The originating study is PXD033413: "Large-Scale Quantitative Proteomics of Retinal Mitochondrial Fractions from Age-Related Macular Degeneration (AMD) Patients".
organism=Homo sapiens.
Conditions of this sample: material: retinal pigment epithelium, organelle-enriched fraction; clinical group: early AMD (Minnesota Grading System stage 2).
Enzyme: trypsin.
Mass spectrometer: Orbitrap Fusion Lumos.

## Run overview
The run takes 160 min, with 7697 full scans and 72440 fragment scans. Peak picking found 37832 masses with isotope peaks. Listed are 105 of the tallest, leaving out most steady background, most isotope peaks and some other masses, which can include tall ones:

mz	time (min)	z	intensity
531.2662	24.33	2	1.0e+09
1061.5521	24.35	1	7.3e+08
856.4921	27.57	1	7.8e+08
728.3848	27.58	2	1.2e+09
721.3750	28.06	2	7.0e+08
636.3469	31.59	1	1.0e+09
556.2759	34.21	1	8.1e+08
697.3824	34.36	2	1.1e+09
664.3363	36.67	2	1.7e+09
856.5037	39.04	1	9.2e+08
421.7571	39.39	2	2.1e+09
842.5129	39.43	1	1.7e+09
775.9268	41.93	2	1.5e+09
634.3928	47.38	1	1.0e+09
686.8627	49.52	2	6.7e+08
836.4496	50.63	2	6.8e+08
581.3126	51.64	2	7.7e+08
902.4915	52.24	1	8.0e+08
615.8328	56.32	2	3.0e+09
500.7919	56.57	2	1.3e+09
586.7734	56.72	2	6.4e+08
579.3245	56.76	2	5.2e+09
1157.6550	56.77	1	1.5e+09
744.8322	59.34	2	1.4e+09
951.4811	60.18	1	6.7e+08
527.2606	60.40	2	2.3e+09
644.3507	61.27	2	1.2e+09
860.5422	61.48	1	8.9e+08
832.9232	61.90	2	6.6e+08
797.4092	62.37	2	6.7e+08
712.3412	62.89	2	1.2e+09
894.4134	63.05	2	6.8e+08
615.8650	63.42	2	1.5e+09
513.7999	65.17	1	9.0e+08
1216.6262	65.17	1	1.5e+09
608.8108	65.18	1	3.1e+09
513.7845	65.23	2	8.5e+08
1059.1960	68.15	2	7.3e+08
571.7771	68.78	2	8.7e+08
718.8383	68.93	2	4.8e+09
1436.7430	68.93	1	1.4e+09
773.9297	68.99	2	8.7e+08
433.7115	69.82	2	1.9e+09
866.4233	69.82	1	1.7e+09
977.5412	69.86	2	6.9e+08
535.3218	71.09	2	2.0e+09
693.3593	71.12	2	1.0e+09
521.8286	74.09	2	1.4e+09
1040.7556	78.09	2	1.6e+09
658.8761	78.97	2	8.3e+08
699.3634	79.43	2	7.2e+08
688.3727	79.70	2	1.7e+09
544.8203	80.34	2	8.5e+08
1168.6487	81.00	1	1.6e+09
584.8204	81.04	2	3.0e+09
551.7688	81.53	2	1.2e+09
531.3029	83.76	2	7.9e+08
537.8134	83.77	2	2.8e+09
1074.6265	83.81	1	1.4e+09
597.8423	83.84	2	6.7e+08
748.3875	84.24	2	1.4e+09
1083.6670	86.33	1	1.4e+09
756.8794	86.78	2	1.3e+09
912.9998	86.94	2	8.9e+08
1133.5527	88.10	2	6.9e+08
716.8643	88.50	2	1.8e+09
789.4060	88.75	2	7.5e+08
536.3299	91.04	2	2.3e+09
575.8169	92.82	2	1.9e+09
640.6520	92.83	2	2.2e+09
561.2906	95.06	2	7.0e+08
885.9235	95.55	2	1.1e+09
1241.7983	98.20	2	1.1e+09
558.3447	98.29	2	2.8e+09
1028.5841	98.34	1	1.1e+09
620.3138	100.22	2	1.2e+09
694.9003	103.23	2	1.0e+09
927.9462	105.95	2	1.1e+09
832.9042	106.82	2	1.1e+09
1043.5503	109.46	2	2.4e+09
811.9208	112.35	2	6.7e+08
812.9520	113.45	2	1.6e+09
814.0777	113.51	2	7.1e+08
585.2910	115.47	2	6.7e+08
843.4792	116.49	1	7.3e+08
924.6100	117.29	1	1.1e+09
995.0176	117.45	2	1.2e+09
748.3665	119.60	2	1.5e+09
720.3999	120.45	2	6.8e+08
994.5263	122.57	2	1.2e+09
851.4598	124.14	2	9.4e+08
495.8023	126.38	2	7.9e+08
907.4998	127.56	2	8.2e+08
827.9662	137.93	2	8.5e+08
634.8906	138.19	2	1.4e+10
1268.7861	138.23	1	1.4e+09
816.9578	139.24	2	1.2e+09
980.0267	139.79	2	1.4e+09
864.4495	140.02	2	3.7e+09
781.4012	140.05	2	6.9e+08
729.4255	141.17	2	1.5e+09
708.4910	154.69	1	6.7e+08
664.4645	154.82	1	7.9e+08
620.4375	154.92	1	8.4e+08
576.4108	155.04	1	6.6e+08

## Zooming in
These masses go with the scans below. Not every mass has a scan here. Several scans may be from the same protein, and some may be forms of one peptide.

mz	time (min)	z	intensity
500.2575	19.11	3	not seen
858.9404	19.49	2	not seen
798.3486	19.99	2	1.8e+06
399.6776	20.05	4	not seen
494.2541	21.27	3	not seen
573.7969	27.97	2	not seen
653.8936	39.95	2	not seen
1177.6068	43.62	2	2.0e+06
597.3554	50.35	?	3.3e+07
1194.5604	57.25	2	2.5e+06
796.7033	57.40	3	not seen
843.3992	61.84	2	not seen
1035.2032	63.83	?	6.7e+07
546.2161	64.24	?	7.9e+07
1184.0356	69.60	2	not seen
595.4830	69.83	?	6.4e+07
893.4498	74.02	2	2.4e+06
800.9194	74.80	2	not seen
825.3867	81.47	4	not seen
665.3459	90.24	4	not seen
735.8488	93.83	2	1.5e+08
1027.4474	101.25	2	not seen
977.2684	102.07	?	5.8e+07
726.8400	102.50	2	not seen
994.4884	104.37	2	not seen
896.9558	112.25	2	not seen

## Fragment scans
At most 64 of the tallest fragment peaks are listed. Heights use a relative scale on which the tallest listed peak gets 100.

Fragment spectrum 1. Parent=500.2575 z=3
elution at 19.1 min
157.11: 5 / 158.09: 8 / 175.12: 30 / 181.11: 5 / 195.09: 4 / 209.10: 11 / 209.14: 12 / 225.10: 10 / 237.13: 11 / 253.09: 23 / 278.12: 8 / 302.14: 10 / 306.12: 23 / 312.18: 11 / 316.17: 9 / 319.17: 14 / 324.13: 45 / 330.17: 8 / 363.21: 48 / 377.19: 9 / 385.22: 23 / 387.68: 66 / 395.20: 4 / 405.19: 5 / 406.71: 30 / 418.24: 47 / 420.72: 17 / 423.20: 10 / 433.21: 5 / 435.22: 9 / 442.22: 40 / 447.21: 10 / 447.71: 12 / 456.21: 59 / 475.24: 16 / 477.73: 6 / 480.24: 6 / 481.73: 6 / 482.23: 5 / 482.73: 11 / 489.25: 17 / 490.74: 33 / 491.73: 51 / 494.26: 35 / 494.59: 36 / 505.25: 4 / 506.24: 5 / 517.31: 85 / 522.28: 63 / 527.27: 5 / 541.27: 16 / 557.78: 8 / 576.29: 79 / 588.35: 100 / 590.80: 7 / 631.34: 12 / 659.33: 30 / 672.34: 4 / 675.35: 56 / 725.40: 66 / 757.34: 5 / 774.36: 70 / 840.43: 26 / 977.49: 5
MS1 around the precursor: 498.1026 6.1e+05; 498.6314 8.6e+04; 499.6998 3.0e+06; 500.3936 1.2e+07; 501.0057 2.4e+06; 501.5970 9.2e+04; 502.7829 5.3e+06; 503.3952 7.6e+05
Annotation: {"y1-H2O+": 157.11, "y1-NH3+": 158.09, "y1+": 175.12, "HA-CO internal": 181.11, "HA internal": 209.10, "HD-CO internal": 225.10, "HD internal": 253.09, "y3-NH3+": 302.14, "y3+": 319.17, "b5++": 330.17, "y7++": 363.21, "b3+": 385.22, "b6++": 387.68, "y4+": 418.24, "y8++": 420.72, "b7-H2O++": 447.21, "b7++": 456.21, "y9-H2O++": 480.24, "b8-H2O++": 482.73, "y9++": 489.25, "b8++": 491.73, "precursor-NH3+++": 494.59, "b4-NH3+": 505.25, "y5+": 517.31, "b4+": 522.28, "b9++": 541.27, "y10++": 557.78, "y6+": 588.35, "b10++": 590.80, "a5+": 631.34, "b5+": 659.33, "y7+": 725.40, "b6-NH3+": 757.34, "b6+": 774.36, "y8+": 840.43, "y9+": 977.49}
Top candidate: RVEHHDHAVVSGR
Estimated confidence: confident, 99%
Source protein: Apoptosis-inducing factor 1, mitochondrial (AIFM1, O95831)
Probably co-isolated: EGHVTYHR (2+), giving y2+ 312.18, b3+ 324.13, b4+ 423.20, y3+ 475.24, y4+ 576.29, y5+ 675.35

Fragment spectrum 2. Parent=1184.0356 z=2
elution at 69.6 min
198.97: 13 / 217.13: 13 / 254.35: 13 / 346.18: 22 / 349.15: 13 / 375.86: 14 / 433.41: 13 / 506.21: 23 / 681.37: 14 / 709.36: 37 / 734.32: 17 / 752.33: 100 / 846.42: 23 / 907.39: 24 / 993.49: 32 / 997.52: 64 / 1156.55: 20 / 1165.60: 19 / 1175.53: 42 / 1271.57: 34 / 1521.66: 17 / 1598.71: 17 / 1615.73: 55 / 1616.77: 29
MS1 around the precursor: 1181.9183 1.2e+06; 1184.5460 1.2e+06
Annotation: {"PFTC(+57.02) internal": 506.21, "a7+": 681.37, "b7+": 709.36, "y6-H2O+": 734.32, "y6+": 752.33, "b8+": 846.42, "b9+": 993.49, "b10+": 1156.55, "precursor-NH3++": 1175.53, "b11+": 1271.57, "y12+": 1521.66, "b14-NH3+": 1598.71, "b14+": 1615.73}
Top candidate: GVSLTNHHFYDESKPFTC(+57.02)LD
Estimated confidence: fairly confident, 90%
Source protein: Glucosidase 2 subunit beta (PRKCSH, P14314)

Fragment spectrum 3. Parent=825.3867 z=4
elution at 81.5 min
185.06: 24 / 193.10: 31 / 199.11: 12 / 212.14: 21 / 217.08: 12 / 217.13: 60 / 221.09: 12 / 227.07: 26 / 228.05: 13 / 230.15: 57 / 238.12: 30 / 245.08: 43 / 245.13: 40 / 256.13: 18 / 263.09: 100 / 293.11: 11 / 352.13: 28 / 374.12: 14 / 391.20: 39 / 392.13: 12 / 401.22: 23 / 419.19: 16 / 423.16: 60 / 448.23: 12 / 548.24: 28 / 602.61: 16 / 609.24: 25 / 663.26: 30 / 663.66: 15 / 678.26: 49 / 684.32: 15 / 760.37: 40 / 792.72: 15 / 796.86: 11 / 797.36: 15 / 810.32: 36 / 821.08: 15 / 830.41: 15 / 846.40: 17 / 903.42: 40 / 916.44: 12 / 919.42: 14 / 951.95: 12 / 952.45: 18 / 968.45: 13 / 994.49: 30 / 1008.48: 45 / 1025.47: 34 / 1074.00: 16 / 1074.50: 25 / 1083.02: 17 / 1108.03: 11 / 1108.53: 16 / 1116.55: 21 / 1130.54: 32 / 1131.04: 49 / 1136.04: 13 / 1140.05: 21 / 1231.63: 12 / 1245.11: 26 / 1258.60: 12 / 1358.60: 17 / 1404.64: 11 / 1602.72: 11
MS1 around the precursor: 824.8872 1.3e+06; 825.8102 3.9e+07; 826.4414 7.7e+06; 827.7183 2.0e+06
Annotation: {"b2-H2O+": 212.14, "b2+": 230.15, "PTG-H2O internal": 238.12, "y2-H2O+": 245.08, "PTG internal": 256.13, "y2+": 263.09, "y3-H2O+": 374.12, "y3+": 392.13, "PTGY internal": 419.19, "NPHV internal": 448.23, "PTGYE internal": 548.24, "PWGD(-18.01)GN internal": 609.24, "PTGYED internal": 663.26, "b20+++": 760.37, "b21+++": 792.72, "y7+": 810.32, "b22+++": 830.41, "b16++": 916.44, "b9+": 968.45, "b19-NH3++": 1074.50, "b19++": 1083.02, "b20-H2O++": 1131.04, "b20++": 1140.05, "b22++": 1245.11}
Top candidate: TKPFPWGD(-18.01)GNHTLFHNPHVNPLPTGYEDE
Estimated confidence: doubtful, 25%
Alternative assignments: TKPFPWGDGNHT(-18.01)LFHNPHVNPLPTGYEDE - doubtful, 5%
Source protein: Cytochrome c oxidase subunit 6A1, mitochondrial (COX6A1, P12074), if the peptide is right

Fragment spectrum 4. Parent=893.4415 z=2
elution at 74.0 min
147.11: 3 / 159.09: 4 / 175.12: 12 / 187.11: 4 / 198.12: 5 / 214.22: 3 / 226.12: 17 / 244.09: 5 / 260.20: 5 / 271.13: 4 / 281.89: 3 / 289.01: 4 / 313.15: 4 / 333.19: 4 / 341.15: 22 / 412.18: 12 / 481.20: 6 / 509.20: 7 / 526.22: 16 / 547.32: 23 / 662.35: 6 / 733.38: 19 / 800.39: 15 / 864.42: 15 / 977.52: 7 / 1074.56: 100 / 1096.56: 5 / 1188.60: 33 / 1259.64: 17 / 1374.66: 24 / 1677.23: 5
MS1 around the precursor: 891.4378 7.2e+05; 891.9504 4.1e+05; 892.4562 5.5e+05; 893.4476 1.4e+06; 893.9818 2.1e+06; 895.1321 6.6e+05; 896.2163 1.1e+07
Annotation: {"y1+": 175.12, "b2+": 187.11, "PQ-CO internal": 198.12, "PQ internal": 226.12, "QD internal": 244.09, "SPQ internal": 313.15, "PQD internal": 341.15, "PQDA internal": 412.18, "PQDAN internal": 526.22, "y5+": 547.32, "y6+": 662.35, "y7+": 733.38, "y15++": 800.39, "y8+": 864.42, "y9+": 977.52, "y10+": 1074.56, "y11+": 1188.60, "y12+": 1259.64, "y13+": 1374.66}
Top candidate: VSPQDANPLMAN(+0.98)GTLTR
Estimated confidence: confident, 99%
Source protein: Catenin delta-1 (CTNND1, O60716)

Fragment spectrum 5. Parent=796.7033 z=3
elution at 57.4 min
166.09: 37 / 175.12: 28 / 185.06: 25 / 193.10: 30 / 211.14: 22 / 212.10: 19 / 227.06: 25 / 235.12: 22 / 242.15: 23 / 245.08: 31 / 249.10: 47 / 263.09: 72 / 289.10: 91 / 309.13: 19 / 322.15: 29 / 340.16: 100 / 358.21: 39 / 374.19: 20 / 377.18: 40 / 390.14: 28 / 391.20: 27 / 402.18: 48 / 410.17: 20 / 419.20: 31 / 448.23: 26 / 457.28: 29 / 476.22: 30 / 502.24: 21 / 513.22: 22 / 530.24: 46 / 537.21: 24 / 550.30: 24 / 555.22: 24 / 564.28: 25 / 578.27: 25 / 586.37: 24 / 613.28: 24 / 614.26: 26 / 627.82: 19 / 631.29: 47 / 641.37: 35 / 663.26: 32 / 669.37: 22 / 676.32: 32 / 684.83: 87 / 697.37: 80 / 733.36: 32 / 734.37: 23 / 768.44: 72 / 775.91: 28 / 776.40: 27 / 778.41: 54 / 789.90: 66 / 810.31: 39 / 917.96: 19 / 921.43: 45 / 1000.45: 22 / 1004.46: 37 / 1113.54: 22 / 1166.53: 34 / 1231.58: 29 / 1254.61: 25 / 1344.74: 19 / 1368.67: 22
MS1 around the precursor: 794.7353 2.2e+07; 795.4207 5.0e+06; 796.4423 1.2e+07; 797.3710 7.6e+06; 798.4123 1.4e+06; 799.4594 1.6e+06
Annotation: {"y2-H2O+": 245.08, "y2+": 263.09, "b3+": 309.13, "b4+": 410.17, "NPHV internal": 448.23, "b10++": 578.27, "b11++": 627.82, "PTGYED internal": 663.26, "b12-NH3++": 676.32, "b12++": 684.83, "b13++": 733.36, "b14++": 789.90, "y7+": 810.31, "b8+": 921.43, "b11+": 1254.61, "b12+": 1368.67}
Top candidate: GNHTLFHNPHVNPLPTGYEDE
Estimated confidence: fairly confident, 90%
Source protein: Cytochrome c oxidase subunit 6A1, mitochondrial (COX6A1, P12074)

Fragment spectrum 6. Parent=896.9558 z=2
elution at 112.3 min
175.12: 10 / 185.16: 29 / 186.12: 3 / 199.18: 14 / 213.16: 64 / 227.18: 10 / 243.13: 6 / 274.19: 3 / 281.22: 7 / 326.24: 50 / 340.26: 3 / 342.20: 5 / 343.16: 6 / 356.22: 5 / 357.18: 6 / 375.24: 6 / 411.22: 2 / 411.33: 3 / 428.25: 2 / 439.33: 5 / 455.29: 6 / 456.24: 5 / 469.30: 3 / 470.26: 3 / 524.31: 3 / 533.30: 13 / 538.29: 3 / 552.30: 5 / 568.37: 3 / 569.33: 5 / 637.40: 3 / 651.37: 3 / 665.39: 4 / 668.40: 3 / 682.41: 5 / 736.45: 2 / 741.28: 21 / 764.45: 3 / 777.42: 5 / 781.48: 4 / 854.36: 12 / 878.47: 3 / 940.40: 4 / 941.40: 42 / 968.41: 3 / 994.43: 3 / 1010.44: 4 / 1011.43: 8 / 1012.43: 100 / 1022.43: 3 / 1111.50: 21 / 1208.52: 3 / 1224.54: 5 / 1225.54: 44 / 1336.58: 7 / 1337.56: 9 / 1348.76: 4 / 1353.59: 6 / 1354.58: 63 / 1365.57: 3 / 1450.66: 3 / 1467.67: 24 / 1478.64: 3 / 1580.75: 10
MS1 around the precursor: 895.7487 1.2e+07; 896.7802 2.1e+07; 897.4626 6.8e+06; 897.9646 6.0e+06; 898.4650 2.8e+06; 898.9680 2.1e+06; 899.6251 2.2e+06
Annotation: none made
Top candidate: unknown

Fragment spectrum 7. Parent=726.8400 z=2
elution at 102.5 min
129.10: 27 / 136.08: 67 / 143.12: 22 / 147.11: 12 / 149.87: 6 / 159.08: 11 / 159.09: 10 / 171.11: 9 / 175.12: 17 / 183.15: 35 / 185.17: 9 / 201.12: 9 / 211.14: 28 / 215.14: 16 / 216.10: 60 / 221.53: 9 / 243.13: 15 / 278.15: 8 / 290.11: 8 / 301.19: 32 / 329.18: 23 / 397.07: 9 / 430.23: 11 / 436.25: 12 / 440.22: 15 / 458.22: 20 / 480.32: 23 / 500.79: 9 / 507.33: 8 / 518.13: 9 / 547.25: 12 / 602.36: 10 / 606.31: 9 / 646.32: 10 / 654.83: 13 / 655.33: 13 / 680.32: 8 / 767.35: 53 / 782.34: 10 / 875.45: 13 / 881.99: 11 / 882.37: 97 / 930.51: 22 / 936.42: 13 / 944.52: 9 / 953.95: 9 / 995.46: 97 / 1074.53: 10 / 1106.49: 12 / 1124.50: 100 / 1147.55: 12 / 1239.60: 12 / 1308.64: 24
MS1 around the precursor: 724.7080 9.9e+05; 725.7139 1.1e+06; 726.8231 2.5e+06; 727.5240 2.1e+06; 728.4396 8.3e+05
Annotation: {"GL-CO internal": 143.12, "b2+": 159.08, "GL internal": 171.11, "y1+": 175.12, "LE-CO internal": 215.14, "b3+": 216.10, "LE internal": 243.13, "a4+": 301.19, "b4+": 329.18, "a5+": 430.23, "b5-H2O+": 440.22, "b5+": 458.22, "y7+": 767.35, "y8+": 882.37, "y9+": 995.46, "y10-H2O+": 1106.49, "y10+": 1124.50}
Top candidate: TGGLEIDSD(-18.01)FGGFR
Estimated confidence: leaning, 80%
Source protein: Apoptosis-inducing factor 1, mitochondrial (AIFM1, O95831), if the peptide is right

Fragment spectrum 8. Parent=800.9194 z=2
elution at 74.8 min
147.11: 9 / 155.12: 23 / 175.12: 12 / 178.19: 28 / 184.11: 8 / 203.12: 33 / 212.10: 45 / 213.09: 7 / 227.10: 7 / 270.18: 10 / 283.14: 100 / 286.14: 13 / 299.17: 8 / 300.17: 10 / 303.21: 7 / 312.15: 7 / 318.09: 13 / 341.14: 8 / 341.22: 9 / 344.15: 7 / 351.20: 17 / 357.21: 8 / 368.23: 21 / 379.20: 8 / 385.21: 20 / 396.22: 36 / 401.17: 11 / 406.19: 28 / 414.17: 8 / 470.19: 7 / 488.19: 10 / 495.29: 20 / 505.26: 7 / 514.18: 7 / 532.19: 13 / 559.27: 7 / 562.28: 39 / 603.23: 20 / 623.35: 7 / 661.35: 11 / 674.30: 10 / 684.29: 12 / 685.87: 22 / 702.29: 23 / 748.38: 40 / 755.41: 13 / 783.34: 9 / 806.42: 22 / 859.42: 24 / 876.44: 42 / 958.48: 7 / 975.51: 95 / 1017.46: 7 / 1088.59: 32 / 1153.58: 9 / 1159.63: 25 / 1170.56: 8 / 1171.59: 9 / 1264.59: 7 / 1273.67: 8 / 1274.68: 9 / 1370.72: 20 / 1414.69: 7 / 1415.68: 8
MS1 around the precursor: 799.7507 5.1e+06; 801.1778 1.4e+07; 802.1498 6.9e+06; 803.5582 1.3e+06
Annotation: {"y1+": 147.11, "a2+": 203.12, "PNA internal": 283.14, "NAI internal": 299.17, "IVQ internal": 341.22, "PNAI internal": 396.22, "y4+": 406.19, "PNAIV internal": 495.29, "y5+": 505.26, "y6+": 562.28, "PNAIVQ internal": 623.35, "y7+": 661.35, "y14++": 685.87, "y8+": 748.38, "y9-NH3+": 859.42, "y9+": 876.44, "y10-NH3+": 958.48, "y10+": 975.51, "y11+": 1088.59, "y12+": 1159.63, "y13+": 1273.67, "y13+ 13C": 1274.68, "y14+": 1370.72}
Top candidate: VMPNAIVQSVGVS(+27.99)SGK
Estimated confidence: tentative, 45%
Alternative assignments: VMPNAIVQSVGVSS(+27.99)GK - tentative, 45%
Source protein: Apoptosis-inducing factor 1, mitochondrial (AIFM1, O95831)

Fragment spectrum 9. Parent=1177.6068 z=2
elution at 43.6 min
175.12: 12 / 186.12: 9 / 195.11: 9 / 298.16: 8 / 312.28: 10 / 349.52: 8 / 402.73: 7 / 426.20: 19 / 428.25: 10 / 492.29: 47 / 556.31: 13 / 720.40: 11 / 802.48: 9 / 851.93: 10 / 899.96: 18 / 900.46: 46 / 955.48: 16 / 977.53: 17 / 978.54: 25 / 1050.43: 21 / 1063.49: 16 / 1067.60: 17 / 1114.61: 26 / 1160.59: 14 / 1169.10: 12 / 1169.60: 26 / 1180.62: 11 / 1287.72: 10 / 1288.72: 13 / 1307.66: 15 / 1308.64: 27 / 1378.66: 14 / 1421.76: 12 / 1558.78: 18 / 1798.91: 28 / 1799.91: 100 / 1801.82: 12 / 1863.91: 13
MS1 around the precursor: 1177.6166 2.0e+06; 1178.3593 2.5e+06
Annotation: {"y1+": 175.12, "b2+": 186.12, "b4+": 428.25, "y4+": 492.29, "b5+": 556.31, "y6+": 720.40, "y16++": 899.96, "y17-NH3++": 955.48, "y8+": 977.53, "precursor-NH3++": 1169.10, "precursor-NH3++ 13C": 1169.60, "y11+": 1307.66, "y16+": 1798.91}
Top candidate: GKELQPGSHIQSDKEIDAFVR
Estimated confidence: fairly confident, 90%
Source protein: Choline dehydrogenase, mitochondrial (CHDH, Q8NE62)

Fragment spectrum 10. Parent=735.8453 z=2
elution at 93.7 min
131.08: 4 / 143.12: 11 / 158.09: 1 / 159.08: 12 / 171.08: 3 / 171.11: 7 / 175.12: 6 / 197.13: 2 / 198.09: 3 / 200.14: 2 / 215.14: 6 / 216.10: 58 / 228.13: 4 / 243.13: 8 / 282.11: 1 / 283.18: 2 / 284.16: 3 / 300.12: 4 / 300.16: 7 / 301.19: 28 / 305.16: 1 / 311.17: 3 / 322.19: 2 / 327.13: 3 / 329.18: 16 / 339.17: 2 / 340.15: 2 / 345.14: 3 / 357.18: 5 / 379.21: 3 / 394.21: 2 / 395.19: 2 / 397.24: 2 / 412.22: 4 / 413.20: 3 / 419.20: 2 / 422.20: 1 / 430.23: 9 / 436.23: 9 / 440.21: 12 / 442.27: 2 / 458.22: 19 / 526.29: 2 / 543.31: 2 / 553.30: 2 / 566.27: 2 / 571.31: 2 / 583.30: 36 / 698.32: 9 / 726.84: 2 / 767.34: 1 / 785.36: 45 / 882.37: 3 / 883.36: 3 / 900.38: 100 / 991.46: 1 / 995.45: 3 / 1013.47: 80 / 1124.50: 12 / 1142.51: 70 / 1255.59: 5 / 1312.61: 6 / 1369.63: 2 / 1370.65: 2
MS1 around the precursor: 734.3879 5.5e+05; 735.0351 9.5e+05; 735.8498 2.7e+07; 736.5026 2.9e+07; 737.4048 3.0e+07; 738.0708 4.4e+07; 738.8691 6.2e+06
Annotation: {"a2+": 131.08, "GL-CO internal": 143.12, "y1-NH3+": 158.09, "b2+": 159.08, "GL internal": 171.11, "y1+": 175.12, "b3-H2O+": 198.09, "LE-CO internal": 215.14, "b3+": 216.10, "GGL internal": 228.13, "LE internal": 243.13, "GLE internal": 300.16, "a4+": 301.19, "y2-NH3+": 305.16, "b4-H2O+": 311.17, "y2+": 322.19, "b4+": 329.18, "GGLE internal": 357.18, "y3+": 379.21, "y4-NH3+": 419.20, "a5+": 430.23, "y4+": 436.23, "b5-H2O+": 440.21, "b5+": 458.22, "a6+": 543.31, "b6-H2O+": 553.30, "y5-NH3+": 566.27, "b6+": 571.31, "y5+": 583.30, "y6+": 698.32, "precursor-H2O++": 726.84, "y7-H2O+": 767.34, "y7+": 785.36, "y8-H2O+": 882.37, "y8-NH3+": 883.36, "y8+": 900.38, "y9-H2O+": 995.45, "y9+": 1013.47, "y10-H2O+": 1124.50, "y10+": 1142.51, "y11+": 1255.59, "y12+": 1312.61, "y13+": 1369.63}
Top candidate: TGGLEIDSDFGGFR
Estimated confidence: confident, 99%
Source protein: Apoptosis-inducing factor 1, mitochondrial (AIFM1, O95831)

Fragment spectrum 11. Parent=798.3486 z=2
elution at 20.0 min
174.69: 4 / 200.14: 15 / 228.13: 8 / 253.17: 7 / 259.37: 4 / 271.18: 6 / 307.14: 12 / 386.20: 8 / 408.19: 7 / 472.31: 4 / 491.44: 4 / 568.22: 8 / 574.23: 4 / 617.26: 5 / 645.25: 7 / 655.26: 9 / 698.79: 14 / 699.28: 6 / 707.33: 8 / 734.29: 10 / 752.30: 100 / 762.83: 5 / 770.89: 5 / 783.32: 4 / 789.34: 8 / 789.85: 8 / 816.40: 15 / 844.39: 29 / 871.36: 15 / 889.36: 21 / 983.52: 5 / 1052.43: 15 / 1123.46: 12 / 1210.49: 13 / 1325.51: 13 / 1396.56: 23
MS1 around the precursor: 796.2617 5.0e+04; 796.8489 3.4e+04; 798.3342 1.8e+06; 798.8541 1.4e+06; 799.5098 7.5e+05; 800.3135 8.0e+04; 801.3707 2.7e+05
Annotation: {"b2+": 200.14, "b3-H2O+": 253.17, "b3+": 271.18, "y2+": 307.14, "b4+": 386.20, "y3+": 408.19, "y4+": 568.22, "y5+": 655.26, "y12++": 698.79, "b7+": 707.33, "y6-H2O+": 734.29, "y6+": 752.30, "y13++": 762.83, "precursor-H2O++": 789.34, "a8+": 816.40, "b8+": 844.39, "y7-H2O+": 871.36, "y7+": 889.36, "y8+": 1052.43, "y9+": 1123.46, "y10+": 1210.49, "y11+": 1325.51, "y12+": 1396.56}
Top candidate: AKADSAYHPSC(+57.02)TC(+57.02)K
Estimated confidence: confident, 99%
Source protein: Choline dehydrogenase, mitochondrial (CHDH, Q8NE62)

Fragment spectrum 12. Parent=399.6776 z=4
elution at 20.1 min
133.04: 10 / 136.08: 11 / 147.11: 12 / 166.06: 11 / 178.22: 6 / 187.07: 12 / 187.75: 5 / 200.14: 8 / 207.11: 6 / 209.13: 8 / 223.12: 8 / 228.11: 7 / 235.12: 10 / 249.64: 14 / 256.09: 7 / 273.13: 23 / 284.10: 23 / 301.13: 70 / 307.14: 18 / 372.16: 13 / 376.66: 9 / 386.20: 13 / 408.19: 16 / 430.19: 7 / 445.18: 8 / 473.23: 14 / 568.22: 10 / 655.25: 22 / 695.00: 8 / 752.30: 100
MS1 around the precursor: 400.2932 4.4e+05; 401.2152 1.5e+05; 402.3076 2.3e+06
The same neutral mass as scan 11, at another charge and at about the same time. Recurring here: scan 11's b2+, b4+, y2+, y3+, y4+, y5+ and y6+.
Annotation: {"C(cam) immonium": 133.04, "Y immonium": 136.08, "y1+": 147.11, "AD internal": 187.07, "b2+": 200.14, "b5-H2O++": 228.11, "HP internal": 235.12, "YH-CO internal": 273.13, "YH internal": 301.13, "y2+": 307.14, "AYH internal": 372.16, "y6++": 376.66, "b4+": 386.20, "y3+": 408.19, "y7++": 445.18, "b5+": 473.23, "y4+": 568.22, "y5+": 655.25, "y6+": 752.30}
Top candidate: AKADSAYHPSC(+57.02)TC(+57.02)K
Estimated confidence: confident, 99%
Source protein: Choline dehydrogenase, mitochondrial (CHDH, Q8NE62)

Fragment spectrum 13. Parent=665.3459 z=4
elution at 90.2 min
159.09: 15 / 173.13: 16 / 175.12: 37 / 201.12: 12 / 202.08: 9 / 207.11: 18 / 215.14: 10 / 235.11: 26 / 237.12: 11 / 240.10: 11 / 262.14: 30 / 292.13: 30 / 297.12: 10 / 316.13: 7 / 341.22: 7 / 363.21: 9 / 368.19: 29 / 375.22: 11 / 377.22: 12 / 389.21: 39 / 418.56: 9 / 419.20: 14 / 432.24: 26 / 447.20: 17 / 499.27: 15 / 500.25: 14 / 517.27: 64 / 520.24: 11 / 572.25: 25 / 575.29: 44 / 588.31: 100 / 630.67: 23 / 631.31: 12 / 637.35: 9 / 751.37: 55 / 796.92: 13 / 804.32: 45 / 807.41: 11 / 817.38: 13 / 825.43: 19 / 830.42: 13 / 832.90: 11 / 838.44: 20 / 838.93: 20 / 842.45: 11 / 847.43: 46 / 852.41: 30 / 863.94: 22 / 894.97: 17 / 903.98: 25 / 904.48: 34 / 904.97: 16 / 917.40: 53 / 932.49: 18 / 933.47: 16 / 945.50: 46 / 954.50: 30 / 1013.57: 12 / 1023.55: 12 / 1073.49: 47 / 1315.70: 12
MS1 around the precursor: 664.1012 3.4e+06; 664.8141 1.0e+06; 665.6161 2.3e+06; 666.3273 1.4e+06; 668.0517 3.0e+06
Annotation: {"y1+": 175.12, "YA-CO internal": 207.11, "TL internal": 215.14, "YA internal": 235.11, "b3-H2O+": 292.13, "PHK internal": 363.21, "y3+": 389.21, "a4+": 419.20, "b4+": 447.20, "y4-H2O+": 499.27, "y4-NH3+": 500.25, "y4+": 517.27, "b5+": 575.29, "y5+": 588.31, "y6+": 751.37, "b13++": 796.92, "y13++": 807.41, "b14-H2O++": 838.44, "b14-NH3++": 838.93, "b14++": 847.43, "y7+": 852.41, "y14++": 863.94, "b15-H2O++": 894.97, "b15++": 903.98, "b15++ 13C": 904.48, "b8+": 932.49, "b16-H2O++": 945.50, "b16++": 954.50}
Top candidate: (-17.03)-QTPHKPFLLFRDETLTYAQVDR
Estimated confidence: confident, 99%
Source protein: Long-chain fatty acid transport protein 2 (SLC27A2, O14975)

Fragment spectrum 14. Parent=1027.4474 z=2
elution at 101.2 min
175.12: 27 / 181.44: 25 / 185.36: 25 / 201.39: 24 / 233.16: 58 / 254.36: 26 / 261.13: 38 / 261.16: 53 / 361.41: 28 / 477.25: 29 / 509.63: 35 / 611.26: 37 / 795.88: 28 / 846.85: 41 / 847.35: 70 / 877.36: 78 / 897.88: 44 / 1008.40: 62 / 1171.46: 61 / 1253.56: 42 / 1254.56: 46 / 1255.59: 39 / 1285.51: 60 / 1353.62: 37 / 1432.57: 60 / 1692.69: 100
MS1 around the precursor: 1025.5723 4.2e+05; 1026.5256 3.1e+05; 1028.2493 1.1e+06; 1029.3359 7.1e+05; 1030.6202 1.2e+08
Annotation: {"y1+": 175.12, "a2+": 233.16, "b2+": 261.16, "y4+": 611.26, "y12++": 846.85, "y12++ 13C": 847.35, "y6+": 877.36, "y7+": 1008.40, "y8+": 1171.46, "y9+": 1285.51, "y10+": 1432.57, "y12+": 1692.69}
Top candidate: IFTPYFNYMHEC(+57.02)FER
Estimated confidence: confident, 99%
Source protein: Sorting nexin-27 (SNX27, Q96L92)

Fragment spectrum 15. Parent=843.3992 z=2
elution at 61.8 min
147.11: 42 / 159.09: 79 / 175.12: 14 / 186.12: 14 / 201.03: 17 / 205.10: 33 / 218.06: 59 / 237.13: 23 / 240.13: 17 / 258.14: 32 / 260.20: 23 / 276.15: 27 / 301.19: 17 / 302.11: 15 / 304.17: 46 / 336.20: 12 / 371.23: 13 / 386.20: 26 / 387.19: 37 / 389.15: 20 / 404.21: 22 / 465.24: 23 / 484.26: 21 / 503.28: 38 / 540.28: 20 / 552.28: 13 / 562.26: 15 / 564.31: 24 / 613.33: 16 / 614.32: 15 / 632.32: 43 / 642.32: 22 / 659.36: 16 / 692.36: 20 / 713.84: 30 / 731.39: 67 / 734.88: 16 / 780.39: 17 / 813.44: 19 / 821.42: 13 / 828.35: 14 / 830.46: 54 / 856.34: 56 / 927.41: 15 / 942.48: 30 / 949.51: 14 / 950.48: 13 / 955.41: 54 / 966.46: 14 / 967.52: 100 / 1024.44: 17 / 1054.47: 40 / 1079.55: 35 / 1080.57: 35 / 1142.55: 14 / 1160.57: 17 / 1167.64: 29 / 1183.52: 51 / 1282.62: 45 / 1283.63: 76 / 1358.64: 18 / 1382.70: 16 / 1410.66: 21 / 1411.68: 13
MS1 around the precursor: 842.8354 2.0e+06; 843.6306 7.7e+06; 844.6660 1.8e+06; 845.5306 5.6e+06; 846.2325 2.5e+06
Annotation: {"y1+": 147.11, "W immonium": 159.09, "b2+": 218.06, "HV internal": 237.13, "y2-H2O+": 258.14, "y2+": 276.15, "WD internal": 302.11, "HVV internal": 336.20, "y3-H2O+": 386.20, "y3-NH3+": 387.19, "WDS internal": 389.15, "y3+": 404.21, "HVVE internal": 465.24, "y8++": 484.26, "y4+": 503.28, "y5-H2O+": 614.32, "y5+": 632.32, "y6+": 731.39, "y12++": 734.88, "y7-NH3+": 813.44, "a7+": 828.35, "y7+": 830.46, "b7+": 856.34, "a8+": 927.41, "y8-H2O+": 949.51, "y8-NH3+": 950.48, "b8+": 955.41, "y8+": 967.52, "b9+": 1054.47, "y10+": 1167.64, "b10+": 1183.52, "b12+": 1410.66}
Top candidate: GC(+57.02)WDSIHVVEVQEK
Estimated confidence: confident, 99%
Source protein: F-actin-capping protein subunit beta (CAPZB, P47756)

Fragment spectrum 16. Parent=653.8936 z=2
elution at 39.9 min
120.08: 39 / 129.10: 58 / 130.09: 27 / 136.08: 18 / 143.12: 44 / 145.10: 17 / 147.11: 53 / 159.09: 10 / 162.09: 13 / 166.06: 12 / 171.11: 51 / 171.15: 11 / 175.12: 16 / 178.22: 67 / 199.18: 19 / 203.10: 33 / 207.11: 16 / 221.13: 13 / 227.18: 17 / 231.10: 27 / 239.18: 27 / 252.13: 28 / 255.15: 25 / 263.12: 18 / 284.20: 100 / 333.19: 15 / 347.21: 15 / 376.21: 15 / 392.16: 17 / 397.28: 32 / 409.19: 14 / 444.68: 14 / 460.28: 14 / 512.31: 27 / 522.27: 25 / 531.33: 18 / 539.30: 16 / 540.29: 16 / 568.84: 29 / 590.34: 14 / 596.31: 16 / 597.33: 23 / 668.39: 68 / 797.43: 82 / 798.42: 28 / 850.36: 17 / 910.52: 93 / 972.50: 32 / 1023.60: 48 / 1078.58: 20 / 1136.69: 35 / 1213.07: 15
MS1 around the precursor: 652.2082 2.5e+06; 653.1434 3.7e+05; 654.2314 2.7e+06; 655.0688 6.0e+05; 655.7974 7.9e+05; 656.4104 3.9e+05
Annotation: {"y1-H2O+": 129.10, "y1-NH3+": 130.09, "a2+": 143.12, "y1+": 147.11, "b2+": 171.11, "LL-CO internal": 199.18, "LL internal": 227.18, "b3+": 284.20, "b4+": 397.28, "y8++": 512.31, "y4+": 531.33, "y9++": 568.84, "y5+": 668.39, "y6+": 797.43, "y7+": 910.52, "y8+": 1023.60, "y9+": 1136.69}
Top candidate: AVLLLEHVERK
Estimated confidence: confident, 99%
Source protein: Long-chain-fatty-acid--CoA ligase 6 (ACSL6, Q9UKU0)

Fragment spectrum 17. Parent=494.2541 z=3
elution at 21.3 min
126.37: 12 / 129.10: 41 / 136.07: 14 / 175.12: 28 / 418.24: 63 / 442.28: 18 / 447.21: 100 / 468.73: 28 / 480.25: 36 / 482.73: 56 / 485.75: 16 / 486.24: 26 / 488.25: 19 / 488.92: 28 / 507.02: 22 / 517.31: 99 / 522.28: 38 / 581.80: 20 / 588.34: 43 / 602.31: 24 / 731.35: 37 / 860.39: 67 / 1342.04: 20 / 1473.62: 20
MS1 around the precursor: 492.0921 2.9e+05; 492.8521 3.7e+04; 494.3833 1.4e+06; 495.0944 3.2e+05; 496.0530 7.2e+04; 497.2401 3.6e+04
Compared with scan 1, this peptide measures about 18.01 Da lighter. Shared peaks include scan 1's b4+, y1+, y4+, y5+ and y6+. Moved by the same mass, divided by the ion's charge: scan 1's b7++ to 447.21, b8++ to 482.73, b10++ to 581.80, y9++ to 480.25.
Annotation: {"y1+": 175.12, "y4+": 418.24, "b7++": 447.21, "y9++": 480.25, "b8++": 482.73, "precursor-H2O+++": 488.25, "y5+": 517.31, "b4+": 522.28, "b10++": 581.80, "y6+": 588.34}
Top candidate: RVEHHD(-18.01)HAVVSGR
Estimated confidence: fairly confident, 85%
Source protein: Apoptosis-inducing factor 1, mitochondrial (AIFM1, O95831)

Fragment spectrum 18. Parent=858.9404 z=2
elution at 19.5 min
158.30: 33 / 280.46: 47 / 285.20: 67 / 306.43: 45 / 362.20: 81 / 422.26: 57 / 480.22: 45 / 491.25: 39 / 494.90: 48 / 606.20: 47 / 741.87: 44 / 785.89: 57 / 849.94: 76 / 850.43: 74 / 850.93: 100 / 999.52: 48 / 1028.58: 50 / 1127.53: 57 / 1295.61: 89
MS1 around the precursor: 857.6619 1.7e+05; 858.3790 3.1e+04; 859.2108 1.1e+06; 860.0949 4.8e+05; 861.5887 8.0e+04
Annotation: {"b2+": 285.20, "y4+": 362.20, "b3+": 422.26, "y5+": 491.25, "b15-NH3++": 741.87, "b16++": 785.89, "precursor-H2O++": 849.94, "precursor-NH3++": 850.43, "precursor-NH3++ 13C": 850.93, "y12+": 1127.53, "y14+": 1295.61}
Top candidate: KRHPAGPPGEAQEGSAK
Estimated confidence: fairly confident, 90%
Source protein: LLGL scribble cell polarity complex component 2 (LLGL2, Q6P1M3)

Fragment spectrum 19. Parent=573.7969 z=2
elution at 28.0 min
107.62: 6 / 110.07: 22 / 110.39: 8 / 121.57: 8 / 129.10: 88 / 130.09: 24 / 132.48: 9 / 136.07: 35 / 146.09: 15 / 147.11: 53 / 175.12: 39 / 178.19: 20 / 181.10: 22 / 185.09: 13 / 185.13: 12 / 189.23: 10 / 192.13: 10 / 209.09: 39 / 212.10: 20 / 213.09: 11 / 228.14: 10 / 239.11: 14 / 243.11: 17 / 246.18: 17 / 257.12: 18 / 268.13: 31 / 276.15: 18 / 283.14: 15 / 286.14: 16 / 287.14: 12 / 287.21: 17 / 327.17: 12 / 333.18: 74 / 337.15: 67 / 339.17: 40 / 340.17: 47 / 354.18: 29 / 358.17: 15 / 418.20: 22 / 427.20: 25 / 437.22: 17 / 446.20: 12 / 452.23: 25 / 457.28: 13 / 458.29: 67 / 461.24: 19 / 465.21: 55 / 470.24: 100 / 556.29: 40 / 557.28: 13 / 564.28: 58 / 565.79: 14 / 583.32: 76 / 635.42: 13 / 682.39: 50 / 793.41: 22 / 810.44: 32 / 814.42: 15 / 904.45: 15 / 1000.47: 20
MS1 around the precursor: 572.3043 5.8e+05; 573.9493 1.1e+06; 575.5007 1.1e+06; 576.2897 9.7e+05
Annotation: {"H immonium": 110.07, "y1-H2O+": 129.10, "y1-NH3+": 130.09, "y1+": 147.11, "a2+": 181.10, "b2+": 209.09, "QV internal": 228.14, "QQ internal": 257.12, "y2+": 276.15, "y3+": 333.18, "b3+": 337.15, "PQQ internal": 354.18, "a4+": 437.22, "y4-H2O+": 452.23, "y8-NH3++": 461.24, "b4+": 465.21, "y4+": 470.24, "b5+": 564.28, "y5+": 583.32, "y6+": 682.39, "y7-NH3+": 793.41, "y7+": 810.44, "b7+": 814.42, "b9+": 1000.47}
Top candidate: (-17.03)-QPQQVIHGEK
Estimated confidence: confident, 99%
Source protein: Integrin alpha-3 (ITGA3, P26006)

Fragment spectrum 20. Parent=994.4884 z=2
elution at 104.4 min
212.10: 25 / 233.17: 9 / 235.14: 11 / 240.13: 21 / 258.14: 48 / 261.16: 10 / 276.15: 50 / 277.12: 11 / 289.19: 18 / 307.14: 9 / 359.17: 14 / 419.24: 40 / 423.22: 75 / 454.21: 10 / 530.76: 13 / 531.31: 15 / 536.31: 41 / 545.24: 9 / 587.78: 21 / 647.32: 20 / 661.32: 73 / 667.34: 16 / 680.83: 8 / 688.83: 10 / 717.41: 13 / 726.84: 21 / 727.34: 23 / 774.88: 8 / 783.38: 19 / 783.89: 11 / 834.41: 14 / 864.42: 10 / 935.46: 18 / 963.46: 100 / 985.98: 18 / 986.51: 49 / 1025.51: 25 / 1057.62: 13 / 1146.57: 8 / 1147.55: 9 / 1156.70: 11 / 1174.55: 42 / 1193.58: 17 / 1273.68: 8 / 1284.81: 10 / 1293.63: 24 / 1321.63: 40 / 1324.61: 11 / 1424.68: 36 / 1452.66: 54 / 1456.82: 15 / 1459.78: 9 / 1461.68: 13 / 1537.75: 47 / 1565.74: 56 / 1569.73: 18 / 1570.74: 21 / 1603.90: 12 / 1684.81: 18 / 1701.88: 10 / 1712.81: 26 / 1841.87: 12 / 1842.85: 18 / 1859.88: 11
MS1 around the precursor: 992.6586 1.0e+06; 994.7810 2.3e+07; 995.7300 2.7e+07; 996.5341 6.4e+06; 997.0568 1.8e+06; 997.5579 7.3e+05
Annotation: {"PN internal": 212.10, "LF-CO internal": 233.17, "a2+": 235.14, "y2-H2O+": 258.14, "LF internal": 261.16, "y2+": 276.15, "FE internal": 277.12, "PNF internal": 359.17, "b3+": 419.24, "y3+": 423.22, "b10++": 530.76, "y4+": 536.31, "b11++": 587.78, "b12++": 661.32, "y5+": 667.34, "b13++": 726.84, "b13++ 13C": 727.34, "b14++": 783.38, "b8+": 834.41, "b9+": 963.46, "precursor-NH3++": 985.98, "y8+": 1025.51, "a11+": 1146.57, "b11+": 1174.55, "a12+": 1293.63, "b12+": 1321.63, "b13+": 1452.66, "a14+": 1537.75, "b14+": 1565.74, "y14+": 1569.73, "a15+": 1684.81, "b15+": 1712.81, "b16+": 1841.87}
Top candidate: YVRPGGGFEPNFMLFEK
Estimated confidence: confident, 99%
Source protein: Glutathione peroxidase 1 (GPX1, P07203)

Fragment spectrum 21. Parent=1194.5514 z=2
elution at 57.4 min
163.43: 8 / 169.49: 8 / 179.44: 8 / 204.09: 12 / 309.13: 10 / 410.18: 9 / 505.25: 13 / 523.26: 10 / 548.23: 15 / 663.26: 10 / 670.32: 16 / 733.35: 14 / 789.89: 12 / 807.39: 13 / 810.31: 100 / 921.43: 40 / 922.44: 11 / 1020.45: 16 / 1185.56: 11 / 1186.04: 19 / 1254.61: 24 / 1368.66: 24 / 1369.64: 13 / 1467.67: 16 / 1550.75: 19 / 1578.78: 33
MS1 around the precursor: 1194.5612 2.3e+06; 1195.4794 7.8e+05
The same neutral mass as scan 5, in a different charge state and at about the same time. Recurring here: that scan's b3+, b4+, b8+, b11+, b12+, b13++, b14++ and y7+.
Annotation: {"b3+": 309.13, "b4+": 410.18, "b5-H2O+": 505.25, "b5+": 523.26, "PTGYE internal": 548.23, "PTGYED internal": 663.26, "b6+": 670.32, "b13++": 733.35, "b14++": 789.89, "b7+": 807.39, "y7+": 810.31, "b8+": 921.43, "y9+": 1020.45, "precursor-H2O++": 1185.56, "precursor-NH3++": 1186.04, "b11+": 1254.61, "b12+": 1368.66, "y13+": 1467.67, "b14+": 1578.78}
Top candidate: GNHTLFHNPHVNPLPTGYEDE
Estimated confidence: confident, 99%
Source protein: Cytochrome c oxidase subunit 6A1, mitochondrial (COX6A1, P12074)

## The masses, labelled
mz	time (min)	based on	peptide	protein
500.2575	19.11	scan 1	RVEHHDHAVVSGR	AIFM1
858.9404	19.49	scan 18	KRHPAGPPGEAQEGSAK	LLGL2
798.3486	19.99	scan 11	AKADSAYHPSC(+57.02)TC(+57.02)K	CHDH
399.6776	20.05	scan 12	AKADSAYHPSC(+57.02)TC(+57.02)K	CHDH
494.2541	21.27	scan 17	RVEHHD(-18.01)HAVVSGR	AIFM1
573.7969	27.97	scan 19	(-17.03)-QPQQVIHGEK	ITGA3
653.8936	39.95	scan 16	AVLLLEHVERK	ACSL6
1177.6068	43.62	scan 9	GKELQPGSHIQSDKEIDAFVR	CHDH
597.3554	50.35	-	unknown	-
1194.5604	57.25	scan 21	GNHTLFHNPHVNPLPTGYEDE	COX6A1
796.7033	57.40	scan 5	GNHTLFHNPHVNPLPTGYEDE	COX6A1
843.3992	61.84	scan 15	GC(+57.02)WDSIHVVEVQEK	CAPZB
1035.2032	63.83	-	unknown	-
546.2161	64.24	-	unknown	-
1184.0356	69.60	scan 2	GVSLTNHHFYDESKPFTC(+57.02)LD	PRKCSH
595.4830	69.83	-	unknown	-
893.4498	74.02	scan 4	VSPQDANPLMAN(+0.98)GTLTR	CTNND1
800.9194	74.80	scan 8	VMPNAIVQSVGVS(+27.99)SGK (site uncertain)	AIFM1
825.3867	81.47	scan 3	TKPFPWGD(-18.01)GNHTLFHNPHVNPLPTGYEDE (only a guess)	COX6A1, if the peptide is right
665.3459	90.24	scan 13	(-17.03)-QTPHKPFLLFRDETLTYAQVDR	SLC27A2
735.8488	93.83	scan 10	TGGLEIDSDFGGFR	AIFM1
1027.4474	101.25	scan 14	IFTPYFNYMHEC(+57.02)FER	SNX27
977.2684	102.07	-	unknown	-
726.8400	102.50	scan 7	TGGLEIDSD(-18.01)FGGFR (uncertain)	AIFM1, if the peptide is right
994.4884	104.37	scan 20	YVRPGGGFEPNFMLFEK	GPX1
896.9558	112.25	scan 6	unknown	-

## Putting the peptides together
- Scans 1, 8, 10 and 17: 3 peptides of Apoptosis-inducing factor 1, mitochondrial (AIFM1, O95831). These scans cover residues 363-378, 409-422 and 451-463 of its 613 residues. Scan 7 may belong here too.
- Scans 9, 11 and 12: 2 peptides of Choline dehydrogenase, mitochondrial (CHDH, Q8NE62). These scans cover residues 483-517 of its 594 residues.